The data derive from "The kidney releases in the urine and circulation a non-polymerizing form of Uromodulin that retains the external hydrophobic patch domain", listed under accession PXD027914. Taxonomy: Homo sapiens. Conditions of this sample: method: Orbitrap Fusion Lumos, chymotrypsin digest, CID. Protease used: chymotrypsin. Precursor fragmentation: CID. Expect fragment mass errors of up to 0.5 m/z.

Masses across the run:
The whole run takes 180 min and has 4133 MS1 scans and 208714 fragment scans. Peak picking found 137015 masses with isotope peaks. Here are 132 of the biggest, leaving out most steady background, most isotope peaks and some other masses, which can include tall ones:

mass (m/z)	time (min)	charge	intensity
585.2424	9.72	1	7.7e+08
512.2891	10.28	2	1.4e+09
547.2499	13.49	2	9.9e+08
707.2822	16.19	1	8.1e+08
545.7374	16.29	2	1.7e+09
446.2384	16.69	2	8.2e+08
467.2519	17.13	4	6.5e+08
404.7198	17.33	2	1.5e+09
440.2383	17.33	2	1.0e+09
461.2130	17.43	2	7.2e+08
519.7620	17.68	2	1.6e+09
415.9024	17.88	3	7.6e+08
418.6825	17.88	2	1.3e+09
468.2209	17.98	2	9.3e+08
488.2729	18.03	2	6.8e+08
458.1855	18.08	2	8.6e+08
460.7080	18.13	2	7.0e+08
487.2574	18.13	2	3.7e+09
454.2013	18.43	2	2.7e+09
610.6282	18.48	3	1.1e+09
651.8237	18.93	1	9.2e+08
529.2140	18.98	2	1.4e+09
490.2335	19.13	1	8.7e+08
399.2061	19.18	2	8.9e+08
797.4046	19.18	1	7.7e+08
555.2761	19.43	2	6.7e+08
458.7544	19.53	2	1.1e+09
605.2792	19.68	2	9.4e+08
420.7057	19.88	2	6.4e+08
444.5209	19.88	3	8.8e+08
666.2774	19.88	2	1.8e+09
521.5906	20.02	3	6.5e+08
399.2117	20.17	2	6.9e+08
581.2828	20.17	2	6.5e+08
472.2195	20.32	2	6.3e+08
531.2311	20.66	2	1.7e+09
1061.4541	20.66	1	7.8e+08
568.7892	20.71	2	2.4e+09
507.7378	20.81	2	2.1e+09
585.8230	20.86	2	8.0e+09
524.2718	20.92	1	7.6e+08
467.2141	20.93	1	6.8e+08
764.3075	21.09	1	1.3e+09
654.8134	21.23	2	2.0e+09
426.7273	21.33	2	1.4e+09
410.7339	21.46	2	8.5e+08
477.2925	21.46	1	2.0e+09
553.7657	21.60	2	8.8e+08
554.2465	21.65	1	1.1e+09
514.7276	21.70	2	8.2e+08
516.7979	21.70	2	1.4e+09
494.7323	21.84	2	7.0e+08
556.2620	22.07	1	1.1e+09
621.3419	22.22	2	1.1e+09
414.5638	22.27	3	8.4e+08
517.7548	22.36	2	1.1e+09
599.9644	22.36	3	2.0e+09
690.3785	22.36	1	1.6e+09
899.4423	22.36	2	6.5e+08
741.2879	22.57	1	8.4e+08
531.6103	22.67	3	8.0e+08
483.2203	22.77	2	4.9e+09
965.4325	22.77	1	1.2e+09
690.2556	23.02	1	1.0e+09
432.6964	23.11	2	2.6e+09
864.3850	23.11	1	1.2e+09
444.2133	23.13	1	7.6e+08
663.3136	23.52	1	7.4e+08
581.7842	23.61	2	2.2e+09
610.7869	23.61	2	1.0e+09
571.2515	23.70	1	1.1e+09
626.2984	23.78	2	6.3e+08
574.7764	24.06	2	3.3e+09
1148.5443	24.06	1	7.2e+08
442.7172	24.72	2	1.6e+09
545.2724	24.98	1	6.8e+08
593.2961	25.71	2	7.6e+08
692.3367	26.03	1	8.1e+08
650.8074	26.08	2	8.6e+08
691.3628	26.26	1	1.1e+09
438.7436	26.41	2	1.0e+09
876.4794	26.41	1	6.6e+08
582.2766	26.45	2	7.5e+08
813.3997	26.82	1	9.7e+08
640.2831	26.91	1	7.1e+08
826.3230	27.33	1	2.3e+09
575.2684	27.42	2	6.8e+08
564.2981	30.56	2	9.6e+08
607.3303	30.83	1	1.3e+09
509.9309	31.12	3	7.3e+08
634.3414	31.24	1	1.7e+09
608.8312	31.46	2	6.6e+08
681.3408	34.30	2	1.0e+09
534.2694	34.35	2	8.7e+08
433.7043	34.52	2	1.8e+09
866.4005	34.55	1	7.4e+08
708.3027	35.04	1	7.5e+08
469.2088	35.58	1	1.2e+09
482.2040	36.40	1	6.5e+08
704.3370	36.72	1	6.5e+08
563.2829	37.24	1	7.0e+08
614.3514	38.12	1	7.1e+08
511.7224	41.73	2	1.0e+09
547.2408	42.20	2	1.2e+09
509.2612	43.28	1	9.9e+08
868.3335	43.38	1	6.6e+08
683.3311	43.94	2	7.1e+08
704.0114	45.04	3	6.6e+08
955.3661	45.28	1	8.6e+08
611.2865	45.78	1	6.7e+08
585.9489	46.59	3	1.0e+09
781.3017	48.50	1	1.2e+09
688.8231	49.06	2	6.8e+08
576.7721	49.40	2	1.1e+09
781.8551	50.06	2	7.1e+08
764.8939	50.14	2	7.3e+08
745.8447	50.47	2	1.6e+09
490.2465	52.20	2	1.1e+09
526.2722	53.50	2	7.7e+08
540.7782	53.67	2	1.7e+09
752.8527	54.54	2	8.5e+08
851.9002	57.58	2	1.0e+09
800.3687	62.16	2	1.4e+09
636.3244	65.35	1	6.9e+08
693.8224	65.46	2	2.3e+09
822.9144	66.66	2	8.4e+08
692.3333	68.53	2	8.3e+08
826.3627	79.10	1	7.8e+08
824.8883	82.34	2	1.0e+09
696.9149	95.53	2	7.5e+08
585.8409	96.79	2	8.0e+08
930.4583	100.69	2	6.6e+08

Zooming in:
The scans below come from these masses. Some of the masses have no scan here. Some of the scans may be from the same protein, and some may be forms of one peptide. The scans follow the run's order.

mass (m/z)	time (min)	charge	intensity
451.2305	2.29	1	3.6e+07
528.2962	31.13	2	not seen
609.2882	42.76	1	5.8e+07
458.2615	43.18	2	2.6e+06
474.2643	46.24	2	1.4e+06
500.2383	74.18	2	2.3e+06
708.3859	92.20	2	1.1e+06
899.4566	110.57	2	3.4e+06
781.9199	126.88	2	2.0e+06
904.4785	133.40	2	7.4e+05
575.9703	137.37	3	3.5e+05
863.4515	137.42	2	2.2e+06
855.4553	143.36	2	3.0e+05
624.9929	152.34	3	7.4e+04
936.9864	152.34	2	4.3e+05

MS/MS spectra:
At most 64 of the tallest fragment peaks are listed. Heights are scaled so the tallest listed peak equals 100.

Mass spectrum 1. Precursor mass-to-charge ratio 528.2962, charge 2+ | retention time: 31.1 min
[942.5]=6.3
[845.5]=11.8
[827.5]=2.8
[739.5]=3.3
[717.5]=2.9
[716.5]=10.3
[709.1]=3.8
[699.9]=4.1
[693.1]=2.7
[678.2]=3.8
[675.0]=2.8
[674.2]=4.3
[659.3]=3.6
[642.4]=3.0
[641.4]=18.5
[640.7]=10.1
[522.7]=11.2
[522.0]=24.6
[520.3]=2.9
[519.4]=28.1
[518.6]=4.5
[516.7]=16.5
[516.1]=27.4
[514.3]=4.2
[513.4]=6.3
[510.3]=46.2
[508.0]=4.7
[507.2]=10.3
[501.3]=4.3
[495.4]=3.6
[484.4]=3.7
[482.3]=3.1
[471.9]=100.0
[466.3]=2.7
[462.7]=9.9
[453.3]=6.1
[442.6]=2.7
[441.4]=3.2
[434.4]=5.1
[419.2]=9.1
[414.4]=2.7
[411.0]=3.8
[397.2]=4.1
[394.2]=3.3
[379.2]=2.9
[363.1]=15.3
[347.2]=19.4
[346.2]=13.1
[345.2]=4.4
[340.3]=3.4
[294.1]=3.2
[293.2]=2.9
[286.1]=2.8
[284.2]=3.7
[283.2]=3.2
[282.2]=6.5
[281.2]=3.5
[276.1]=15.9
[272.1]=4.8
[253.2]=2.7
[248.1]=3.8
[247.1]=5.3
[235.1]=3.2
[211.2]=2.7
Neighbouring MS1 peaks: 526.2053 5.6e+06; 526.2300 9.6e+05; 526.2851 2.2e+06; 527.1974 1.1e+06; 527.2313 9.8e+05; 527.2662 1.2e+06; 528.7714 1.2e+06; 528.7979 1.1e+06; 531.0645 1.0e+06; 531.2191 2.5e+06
Match: IPEGSQRVGL
ID confidence: 0.98
Source protein: Lysosomal acid glucosylceramidase (GBA1, P04062)
Assigned peaks:
ion	m/z
y_9^2	471.9
precursor-H2O^2	519.4
y_6-H2O	641.4
y_8	845.5
y_7	716.5
b_9^2 or y_9-H2O^2	462.7
y_9	942.5
b_4	397.2
b_5	484.4
y_6	659.3
b_3	340.3
y_7 iso1	717.5
b_4-H2O	379.2
y_8-H2O	827.5
b_2	211.2
b_5-H2O	466.3

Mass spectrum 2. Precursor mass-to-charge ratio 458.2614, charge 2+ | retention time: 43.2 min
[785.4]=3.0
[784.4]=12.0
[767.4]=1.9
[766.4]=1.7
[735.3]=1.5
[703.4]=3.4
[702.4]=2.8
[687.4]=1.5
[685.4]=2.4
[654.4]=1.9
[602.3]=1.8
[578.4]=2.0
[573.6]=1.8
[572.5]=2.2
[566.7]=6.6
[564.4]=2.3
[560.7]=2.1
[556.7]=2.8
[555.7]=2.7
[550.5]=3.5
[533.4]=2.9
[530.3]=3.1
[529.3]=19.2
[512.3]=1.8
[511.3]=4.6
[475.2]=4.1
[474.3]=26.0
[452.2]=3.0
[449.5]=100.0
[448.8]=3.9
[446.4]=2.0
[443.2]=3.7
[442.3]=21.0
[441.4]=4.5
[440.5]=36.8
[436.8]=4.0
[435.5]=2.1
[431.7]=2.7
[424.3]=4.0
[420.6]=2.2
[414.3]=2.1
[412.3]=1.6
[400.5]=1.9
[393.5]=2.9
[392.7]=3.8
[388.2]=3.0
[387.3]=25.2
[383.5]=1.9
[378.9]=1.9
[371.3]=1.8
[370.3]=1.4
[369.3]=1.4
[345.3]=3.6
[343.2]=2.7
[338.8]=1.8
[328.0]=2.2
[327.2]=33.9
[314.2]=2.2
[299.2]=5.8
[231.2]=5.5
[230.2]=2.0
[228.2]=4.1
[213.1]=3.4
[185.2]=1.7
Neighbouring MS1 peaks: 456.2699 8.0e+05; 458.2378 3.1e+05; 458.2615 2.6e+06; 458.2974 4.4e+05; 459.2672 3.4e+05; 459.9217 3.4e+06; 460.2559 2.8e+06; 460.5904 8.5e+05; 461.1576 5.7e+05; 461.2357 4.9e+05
Match: VLTQSPGTL
ID confidence: 0.90
Assigned peaks:
ion	m/z
precursor-H2O^2	449.5
y_5	474.3
y_4	387.3
b_4	442.3
b_5	529.3
b_8	784.4
b_5-H2O	511.3
y_5 iso1	475.2
b_4-H2O	424.3
b_4 iso1	443.2
y_7	703.4
b_2	213.1
b_5 iso1	530.3
b_8 iso1	785.4
y_4 iso1	388.2
y_7-H2O	685.4
b_3	314.2

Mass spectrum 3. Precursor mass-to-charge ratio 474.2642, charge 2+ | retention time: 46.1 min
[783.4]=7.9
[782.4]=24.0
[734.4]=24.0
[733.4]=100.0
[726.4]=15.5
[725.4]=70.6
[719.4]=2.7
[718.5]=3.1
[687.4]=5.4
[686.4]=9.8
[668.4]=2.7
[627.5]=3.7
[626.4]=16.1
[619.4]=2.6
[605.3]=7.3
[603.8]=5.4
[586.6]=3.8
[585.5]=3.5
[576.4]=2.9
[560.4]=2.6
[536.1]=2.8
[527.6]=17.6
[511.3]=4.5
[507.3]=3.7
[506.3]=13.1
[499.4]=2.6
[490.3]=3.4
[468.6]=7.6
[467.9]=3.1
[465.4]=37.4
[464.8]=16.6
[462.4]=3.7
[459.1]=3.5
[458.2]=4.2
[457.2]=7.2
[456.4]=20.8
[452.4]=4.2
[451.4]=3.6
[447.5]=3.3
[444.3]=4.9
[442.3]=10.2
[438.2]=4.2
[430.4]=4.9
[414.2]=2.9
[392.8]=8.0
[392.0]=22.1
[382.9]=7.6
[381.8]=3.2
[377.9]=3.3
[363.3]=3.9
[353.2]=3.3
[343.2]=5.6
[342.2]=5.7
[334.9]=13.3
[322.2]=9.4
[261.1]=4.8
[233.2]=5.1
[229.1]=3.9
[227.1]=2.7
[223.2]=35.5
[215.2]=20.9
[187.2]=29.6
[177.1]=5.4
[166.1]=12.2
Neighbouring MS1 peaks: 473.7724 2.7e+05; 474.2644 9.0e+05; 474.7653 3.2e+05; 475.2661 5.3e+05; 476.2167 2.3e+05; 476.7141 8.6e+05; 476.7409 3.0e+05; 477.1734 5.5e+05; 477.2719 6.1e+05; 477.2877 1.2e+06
Match: TIKDPAVGF
ID confidence: 0.99
Source protein: Lysosomal acid glucosylceramidase (GBA1, P04062)
Assigned peaks:
ion	m/z
y_7	733.4
b_7	725.4
precursor-H2O^2	465.4
y_2	223.2
a_2	187.2
b_8	782.4
y_7 iso1	734.4
b_2	215.2
b_6	626.4
b_7 iso1	726.4
y_1	166.1
y_3	322.2
b_8 iso1	783.4
y_6	605.3
b_6 iso1	627.5
y_5	490.3

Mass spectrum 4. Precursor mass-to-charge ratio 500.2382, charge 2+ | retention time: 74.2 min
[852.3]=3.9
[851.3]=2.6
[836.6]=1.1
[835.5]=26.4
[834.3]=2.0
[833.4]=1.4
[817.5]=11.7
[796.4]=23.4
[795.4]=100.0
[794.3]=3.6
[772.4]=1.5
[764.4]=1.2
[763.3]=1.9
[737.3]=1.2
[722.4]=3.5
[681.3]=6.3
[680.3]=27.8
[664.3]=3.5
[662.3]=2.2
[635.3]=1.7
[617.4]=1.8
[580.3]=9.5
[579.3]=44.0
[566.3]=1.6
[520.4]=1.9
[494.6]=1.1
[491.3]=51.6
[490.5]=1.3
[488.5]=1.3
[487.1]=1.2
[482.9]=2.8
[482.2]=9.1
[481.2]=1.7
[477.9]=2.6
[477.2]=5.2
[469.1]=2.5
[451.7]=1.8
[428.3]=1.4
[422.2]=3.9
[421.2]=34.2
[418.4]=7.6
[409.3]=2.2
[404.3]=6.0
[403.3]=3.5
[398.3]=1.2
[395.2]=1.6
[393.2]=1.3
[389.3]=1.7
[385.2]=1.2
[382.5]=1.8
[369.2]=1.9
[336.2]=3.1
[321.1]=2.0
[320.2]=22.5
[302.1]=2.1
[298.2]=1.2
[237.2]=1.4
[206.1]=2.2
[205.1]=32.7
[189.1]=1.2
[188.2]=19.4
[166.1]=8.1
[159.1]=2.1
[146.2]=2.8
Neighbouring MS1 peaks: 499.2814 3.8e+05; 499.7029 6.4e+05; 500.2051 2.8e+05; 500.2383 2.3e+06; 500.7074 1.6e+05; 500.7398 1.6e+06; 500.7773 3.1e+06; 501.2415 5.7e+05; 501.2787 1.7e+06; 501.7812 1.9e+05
Match: HVVGWTDW
ID confidence: 0.99
Source protein: Lysosomal acid glucosylceramidase (GBA1, P04062)
Assigned peaks:
ion	m/z
b_7	795.4
precursor-H2O^2	491.3
b_5	579.3
y_3	421.2
y_1	205.1
b_6	680.3
b_7 iso1	796.4
y_2	320.2
b_4-H2O^2 or y_1-NH3	188.2
b_5 iso1	580.3
b_6 iso1	681.3
y_3 iso1	422.2
y_3-H2O	403.3
y_5	664.3
b_3	336.2
b_6-H2O	662.3
y_2-H2O	302.1
imm W	159.1

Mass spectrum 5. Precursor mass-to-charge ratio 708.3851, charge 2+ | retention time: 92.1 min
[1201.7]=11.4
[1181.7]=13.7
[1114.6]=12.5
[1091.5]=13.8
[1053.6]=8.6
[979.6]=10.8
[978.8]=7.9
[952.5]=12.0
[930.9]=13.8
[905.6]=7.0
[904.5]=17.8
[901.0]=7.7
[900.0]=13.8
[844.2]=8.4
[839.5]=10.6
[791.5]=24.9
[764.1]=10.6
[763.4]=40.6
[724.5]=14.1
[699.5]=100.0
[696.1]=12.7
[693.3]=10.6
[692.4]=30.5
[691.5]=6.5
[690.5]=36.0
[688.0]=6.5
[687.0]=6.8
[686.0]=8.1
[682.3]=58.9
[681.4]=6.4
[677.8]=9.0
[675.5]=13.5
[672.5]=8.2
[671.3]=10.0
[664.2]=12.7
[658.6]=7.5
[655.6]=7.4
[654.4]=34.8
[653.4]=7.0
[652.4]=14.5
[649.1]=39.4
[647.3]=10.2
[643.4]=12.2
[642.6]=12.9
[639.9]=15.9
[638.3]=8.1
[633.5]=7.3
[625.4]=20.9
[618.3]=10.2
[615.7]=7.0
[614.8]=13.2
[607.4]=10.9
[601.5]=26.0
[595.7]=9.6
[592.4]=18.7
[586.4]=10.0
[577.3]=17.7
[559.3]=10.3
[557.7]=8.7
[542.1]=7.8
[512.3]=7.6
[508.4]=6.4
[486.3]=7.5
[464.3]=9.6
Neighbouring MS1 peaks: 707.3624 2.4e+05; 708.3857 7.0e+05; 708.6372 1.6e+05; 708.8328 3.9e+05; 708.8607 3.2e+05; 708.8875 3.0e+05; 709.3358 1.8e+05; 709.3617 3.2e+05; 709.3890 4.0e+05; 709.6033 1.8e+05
Match: VDSPIIVDITKDT
ID confidence: 0.99
Source protein: Lysosomal acid glucosylceramidase (GBA1, P04062)
Assigned peaks:
ion	m/z
precursor-H2O^2	699.5
b_12^2	649.1
y_6	692.4
y_11^2	601.5
y_7	791.5
b_6	625.4
y_8	904.5
y_5	577.3
b_7	724.5
b_11	1181.7
y_10	1114.6
b_9	952.5
y_11	1201.7
b_6-H2O	607.4
b_8	839.5
y_6 iso1	693.3
y_5-H2O	559.3
y_4	464.3
b_10	1053.6
b_5	512.3
y_8 iso1	905.6

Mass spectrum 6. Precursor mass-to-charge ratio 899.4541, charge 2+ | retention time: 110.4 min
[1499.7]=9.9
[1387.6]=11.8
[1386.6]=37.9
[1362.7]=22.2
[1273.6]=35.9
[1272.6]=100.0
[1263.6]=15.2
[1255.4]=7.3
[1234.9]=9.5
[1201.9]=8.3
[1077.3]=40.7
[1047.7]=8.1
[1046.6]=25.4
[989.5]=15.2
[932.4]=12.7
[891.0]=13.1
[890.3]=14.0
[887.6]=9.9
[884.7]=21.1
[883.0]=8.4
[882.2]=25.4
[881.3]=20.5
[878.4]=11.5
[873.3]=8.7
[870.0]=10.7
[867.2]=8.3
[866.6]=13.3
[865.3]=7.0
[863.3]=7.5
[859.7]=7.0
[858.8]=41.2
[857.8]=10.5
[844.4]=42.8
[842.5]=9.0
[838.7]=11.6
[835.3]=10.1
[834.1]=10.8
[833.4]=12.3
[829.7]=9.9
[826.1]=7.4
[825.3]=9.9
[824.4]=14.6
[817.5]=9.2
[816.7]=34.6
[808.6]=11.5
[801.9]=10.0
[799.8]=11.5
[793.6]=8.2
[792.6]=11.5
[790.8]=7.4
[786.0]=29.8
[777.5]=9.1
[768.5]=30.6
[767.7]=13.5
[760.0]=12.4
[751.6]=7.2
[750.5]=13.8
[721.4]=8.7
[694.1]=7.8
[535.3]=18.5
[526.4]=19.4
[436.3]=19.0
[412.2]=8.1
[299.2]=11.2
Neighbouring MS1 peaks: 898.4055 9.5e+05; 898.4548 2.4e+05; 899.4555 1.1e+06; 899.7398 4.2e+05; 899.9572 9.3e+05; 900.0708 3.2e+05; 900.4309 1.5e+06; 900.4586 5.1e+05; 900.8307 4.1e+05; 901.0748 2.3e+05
Match: NLALNPEGGPNWVRNF
ID confidence: 0.99
Source protein: Lysosomal acid glucosylceramidase (GBA1, P04062)
Assigned peaks:
ion	m/z
y_11	1272.6
y_12	1386.6
y_11 iso1	1273.6
y_14^2	786.0
y_9	1046.6
b_13	1362.7
b_5	526.4
y_3	436.3
y_4	535.3
b_12	1263.6
y_8	989.5
precursor-H2O^2	890.3
y_13^2	750.5
b_9	866.6
y_7	932.4
b_14^2	760.0
y_12 iso1	1387.6
b_3	299.2
y_13	1499.7
y_15^2	842.5
y_5	721.4
b_4	412.2
y_9 iso1	1047.7
y_12^2	694.1

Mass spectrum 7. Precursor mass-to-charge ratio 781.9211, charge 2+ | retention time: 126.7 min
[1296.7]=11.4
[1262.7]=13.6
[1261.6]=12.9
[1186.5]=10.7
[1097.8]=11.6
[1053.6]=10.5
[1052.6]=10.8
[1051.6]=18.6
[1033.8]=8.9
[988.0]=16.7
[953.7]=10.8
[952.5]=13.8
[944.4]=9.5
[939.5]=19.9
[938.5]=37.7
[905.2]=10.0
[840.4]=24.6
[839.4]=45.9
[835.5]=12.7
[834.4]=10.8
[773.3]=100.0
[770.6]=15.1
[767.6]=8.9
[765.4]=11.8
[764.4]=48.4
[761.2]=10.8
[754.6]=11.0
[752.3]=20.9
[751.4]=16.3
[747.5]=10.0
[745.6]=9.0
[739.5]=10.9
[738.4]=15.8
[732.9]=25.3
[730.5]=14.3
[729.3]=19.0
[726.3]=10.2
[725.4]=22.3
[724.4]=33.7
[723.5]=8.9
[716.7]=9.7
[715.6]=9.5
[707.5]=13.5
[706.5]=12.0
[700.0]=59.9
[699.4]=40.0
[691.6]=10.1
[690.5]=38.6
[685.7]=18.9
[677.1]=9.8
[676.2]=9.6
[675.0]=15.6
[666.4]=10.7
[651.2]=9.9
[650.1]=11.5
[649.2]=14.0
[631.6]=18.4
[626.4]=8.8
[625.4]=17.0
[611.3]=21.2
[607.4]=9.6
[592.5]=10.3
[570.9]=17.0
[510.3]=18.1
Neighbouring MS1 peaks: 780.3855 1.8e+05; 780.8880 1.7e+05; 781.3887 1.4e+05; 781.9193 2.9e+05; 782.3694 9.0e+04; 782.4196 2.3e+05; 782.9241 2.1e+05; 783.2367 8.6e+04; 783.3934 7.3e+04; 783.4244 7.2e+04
Against scan 5, this peptide measures about 147.07 Da heavier. Shared peaks include that scan's b_6 and b_9. Shifted by that mass: scan 5's y_4 to 611.3 (y_5 here), y_6 to 839.4 (y_7 here), y_7 to 938.5 (y_8 here), y_8 to 1051.6 (y_9 here), y_10 to 1261.6 (y_11 here).
Match: VDSPIIVDITKDTF
ID confidence: 0.99
Source protein: Lysosomal acid glucosylceramidase (GBA1, P04062)
Assigned peaks:
ion	m/z
precursor-H2O^2	773.3
y_7	839.4
b_13^2	699.4
y_8	938.5
y_6 or b_7	724.4
y_7 iso1	840.4
y_5	611.3
y_8 iso1	939.5
y_9	1051.6
y_4	510.3
b_6	625.4
y_12^2	675.0
b_9	952.5
y_11	1261.6
b_12	1296.7
y_9 iso1	1052.6
b_6-H2O	607.4
b_6 iso1	626.4

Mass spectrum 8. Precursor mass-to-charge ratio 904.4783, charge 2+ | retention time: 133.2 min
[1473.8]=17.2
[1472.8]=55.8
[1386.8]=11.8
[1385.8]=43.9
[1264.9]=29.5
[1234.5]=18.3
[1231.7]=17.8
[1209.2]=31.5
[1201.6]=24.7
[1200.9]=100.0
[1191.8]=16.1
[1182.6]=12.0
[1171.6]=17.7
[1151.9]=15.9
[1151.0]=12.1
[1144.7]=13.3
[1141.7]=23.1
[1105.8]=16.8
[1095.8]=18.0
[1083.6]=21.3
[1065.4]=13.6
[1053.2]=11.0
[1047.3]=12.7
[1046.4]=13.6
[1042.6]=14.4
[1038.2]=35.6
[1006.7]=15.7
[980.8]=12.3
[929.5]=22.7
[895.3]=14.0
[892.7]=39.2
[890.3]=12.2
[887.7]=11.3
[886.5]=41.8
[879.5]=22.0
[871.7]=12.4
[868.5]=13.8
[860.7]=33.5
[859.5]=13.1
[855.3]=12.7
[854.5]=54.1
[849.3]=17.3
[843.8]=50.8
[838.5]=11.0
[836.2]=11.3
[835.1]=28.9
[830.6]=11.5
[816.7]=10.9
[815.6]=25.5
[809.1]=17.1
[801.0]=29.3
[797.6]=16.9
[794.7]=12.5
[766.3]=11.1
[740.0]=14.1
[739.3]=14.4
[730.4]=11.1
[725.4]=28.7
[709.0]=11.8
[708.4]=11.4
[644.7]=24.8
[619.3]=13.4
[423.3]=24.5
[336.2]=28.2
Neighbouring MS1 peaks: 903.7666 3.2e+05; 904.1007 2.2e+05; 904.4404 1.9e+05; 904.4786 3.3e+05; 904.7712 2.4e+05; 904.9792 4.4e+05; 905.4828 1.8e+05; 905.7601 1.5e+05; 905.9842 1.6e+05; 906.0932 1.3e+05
Relative to scan 3, this peptide measures about 860.43 Da heavier. The peaks in common include that scan's b_7. Shifted by that mass: scan 3's y_2 to 1083.6 (y_10 here), y_3 to 1182.6 (y_11 here).
Match: TIKDPAVGFLETISPGY
ID confidence: 0.99
Source protein: Lysosomal acid glucosylceramidase (GBA1, P04062)
Assigned peaks:
ion	m/z
b_14	1472.8
b_13	1385.8
b_7	725.4
y_3	336.2
y_4	423.3
b_9	929.5
y_8	879.5
y_10	1083.6
b_11	1171.6
b_14 iso1	1473.8
y_15^2	797.6
b_10	1042.6
y_6-H2O	619.3
y_11	1182.6
b_13 iso1	1386.8
b_7-NH3	708.4
y_7	766.3

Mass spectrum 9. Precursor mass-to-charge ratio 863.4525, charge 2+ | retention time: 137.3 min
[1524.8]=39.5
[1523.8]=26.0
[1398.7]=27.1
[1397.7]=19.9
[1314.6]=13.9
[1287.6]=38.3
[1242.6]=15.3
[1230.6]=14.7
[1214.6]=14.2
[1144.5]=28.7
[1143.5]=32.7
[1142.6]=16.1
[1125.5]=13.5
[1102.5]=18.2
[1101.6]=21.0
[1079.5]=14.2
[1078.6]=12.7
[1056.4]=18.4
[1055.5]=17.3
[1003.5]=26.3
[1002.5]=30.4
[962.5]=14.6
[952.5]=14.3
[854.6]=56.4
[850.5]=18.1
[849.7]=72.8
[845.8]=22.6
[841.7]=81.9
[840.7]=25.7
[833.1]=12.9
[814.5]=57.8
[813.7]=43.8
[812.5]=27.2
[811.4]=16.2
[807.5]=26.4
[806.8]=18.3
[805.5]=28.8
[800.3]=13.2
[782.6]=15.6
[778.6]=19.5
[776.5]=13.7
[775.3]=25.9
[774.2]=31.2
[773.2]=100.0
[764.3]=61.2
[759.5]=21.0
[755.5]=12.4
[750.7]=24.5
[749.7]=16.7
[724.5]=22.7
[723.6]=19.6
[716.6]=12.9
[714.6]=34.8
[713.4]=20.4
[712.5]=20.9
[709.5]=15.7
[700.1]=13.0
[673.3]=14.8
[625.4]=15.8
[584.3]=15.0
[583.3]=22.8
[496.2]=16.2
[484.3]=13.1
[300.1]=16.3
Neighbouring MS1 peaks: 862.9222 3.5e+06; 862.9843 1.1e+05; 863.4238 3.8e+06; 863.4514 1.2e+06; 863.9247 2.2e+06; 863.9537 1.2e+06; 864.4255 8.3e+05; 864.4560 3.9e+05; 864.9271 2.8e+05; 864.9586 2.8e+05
Against scan 7, the neutral mass is about 163.06 Da heavier. The peaks in common include that scan's b_6 and b_9. Shifted by that mass: scan 7's y_4 to 673.3 (y_5 here), y_7 to 1002.5 (y_8 here), y_8 to 1101.6 (y_9 here), y_9 to 1214.6 (y_10 here).
Match: VDSPIIVDITKDTFY
ID confidence: 0.99
Source protein: Lysosomal acid glucosylceramidase (GBA1, P04062)
Assigned peaks:
ion	m/z
b_14^2	773.2
precursor-H2O^2	854.6
y_14^2	813.7
y_8	1002.5
b_7	724.5
y_9	1101.6
b_13	1397.7
y_9 iso1	1102.5
b_6	625.4
y_5	673.3
b_9	952.5
y_10	1214.6
a_5	484.3

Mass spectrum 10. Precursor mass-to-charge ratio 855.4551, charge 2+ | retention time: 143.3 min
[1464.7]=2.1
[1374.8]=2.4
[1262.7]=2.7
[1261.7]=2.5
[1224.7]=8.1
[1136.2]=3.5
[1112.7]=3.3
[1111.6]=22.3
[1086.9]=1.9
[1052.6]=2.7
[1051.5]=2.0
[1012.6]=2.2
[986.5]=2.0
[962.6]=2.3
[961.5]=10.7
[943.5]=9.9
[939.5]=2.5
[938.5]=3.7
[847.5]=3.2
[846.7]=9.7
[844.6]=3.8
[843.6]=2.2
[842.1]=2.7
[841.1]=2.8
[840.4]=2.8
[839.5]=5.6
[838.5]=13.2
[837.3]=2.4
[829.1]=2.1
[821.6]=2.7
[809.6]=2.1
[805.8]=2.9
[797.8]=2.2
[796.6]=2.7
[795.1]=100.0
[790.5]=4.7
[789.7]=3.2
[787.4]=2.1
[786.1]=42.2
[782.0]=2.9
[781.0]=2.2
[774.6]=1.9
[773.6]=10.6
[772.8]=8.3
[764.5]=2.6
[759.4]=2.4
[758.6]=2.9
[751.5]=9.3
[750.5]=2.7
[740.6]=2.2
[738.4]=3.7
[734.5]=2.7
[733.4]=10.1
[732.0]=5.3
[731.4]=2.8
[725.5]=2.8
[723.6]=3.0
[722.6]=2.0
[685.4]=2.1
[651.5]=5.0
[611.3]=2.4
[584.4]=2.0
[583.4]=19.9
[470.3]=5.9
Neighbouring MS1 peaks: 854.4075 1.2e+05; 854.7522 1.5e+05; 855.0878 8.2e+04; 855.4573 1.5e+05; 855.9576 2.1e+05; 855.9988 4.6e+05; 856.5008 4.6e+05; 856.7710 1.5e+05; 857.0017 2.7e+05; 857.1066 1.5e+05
Compared with scan 7, the neutral mass is about 147.07 Da heavier. The peaks in common include that scan's y_5, y_8, y_9 and y_11.
Match: FVDSPIIVDITKDTF
ID confidence: 0.80
Competing matches: something unlisted, probability 0.20
Source protein: Lysosomal acid glucosylceramidase (GBA1, P04062), if the peptide is right
Assigned peaks:
ion	m/z
precursor-H2O^2	846.7
y_8	938.5
y_14^2	782.0
y_11	1261.7
y_8 iso1	939.5
y_5	611.3
y_9	1051.5
b_9	986.5

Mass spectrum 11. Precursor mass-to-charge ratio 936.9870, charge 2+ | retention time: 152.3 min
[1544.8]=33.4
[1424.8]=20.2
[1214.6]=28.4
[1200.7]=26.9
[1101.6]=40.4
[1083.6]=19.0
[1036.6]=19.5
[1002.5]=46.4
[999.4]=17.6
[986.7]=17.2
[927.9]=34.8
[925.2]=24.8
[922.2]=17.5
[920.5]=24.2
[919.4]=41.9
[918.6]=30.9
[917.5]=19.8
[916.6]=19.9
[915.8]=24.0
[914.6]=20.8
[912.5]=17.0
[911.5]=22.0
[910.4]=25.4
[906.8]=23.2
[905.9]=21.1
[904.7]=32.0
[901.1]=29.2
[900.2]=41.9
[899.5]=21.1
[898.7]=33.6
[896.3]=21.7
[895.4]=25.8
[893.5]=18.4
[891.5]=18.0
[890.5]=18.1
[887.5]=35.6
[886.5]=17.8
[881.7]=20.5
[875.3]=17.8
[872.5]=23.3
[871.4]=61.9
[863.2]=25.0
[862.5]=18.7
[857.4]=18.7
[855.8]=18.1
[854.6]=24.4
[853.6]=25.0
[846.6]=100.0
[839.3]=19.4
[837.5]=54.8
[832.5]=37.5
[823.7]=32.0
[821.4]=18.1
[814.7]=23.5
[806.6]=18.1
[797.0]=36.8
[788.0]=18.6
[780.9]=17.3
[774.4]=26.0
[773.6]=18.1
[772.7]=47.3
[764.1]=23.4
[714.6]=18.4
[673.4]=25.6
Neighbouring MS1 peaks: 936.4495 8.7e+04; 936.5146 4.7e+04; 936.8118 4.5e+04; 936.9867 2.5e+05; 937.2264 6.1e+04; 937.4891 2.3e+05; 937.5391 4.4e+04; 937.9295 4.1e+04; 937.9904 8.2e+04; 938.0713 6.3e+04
Against scan 9, the neutral mass is about 147.07 Da heavier. The peaks in common include that scan's y_5, y_8, y_9 and y_10. Moved by the same mass, divided by the ion's charge: scan 9's b_7 to 871.4 (b_8 here), b_13 to 1544.8 (b_14 here), b_14^2 to 846.6 (b_15^2 here).
Match: FVDSPIIVDITKDTFY
ID confidence: 0.99
Source protein: Lysosomal acid glucosylceramidase (GBA1, P04062)
Assigned peaks:
ion	m/z
b_15^2	846.6
b_8	871.4
y_8	1002.5
y_9	1101.6
y_7	887.5
precursor-H2O^2	927.9
b_14	1544.8
y_10	1214.6
b_11	1200.7
y_6	774.4
y_5	673.4
b_8-H2O	853.6
b_8 iso1	872.5
y_12	1424.8
y_9-H2O	1083.6
b_9	986.7

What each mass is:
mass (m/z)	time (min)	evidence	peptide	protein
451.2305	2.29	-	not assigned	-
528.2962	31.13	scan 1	IPEGSQRVGL	GBA1
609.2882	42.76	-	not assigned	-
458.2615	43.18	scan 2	VLTQSPGTL	-
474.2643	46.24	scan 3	TIKDPAVGF	GBA1
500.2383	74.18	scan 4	HVVGWTDW	GBA1
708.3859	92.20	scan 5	VDSPIIVDITKDT	GBA1
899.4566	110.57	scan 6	NLALNPEGGPNWVRNF	GBA1
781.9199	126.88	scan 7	VDSPIIVDITKDTF	GBA1
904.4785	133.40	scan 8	TIKDPAVGFLETISPGY	GBA1
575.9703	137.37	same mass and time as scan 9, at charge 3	VDSPIIVDITKDTFY	GBA1
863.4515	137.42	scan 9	VDSPIIVDITKDTFY	GBA1
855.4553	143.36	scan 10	FVDSPIIVDITKDTF (uncertain)	GBA1, if the peptide is right
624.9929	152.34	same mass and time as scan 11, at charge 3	FVDSPIIVDITKDTFY	GBA1
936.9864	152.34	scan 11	FVDSPIIVDITKDTFY	GBA1

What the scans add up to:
- Scans 1, 3, 4, 5, 6, 7, 8, 9 and 11: 9 peptides of Lysosomal acid glucosylceramidase (GBA1, P04062). These scans cover residues 413-451, 466-475 and 510-526 of its 536 residues. Scan 10 may belong here too.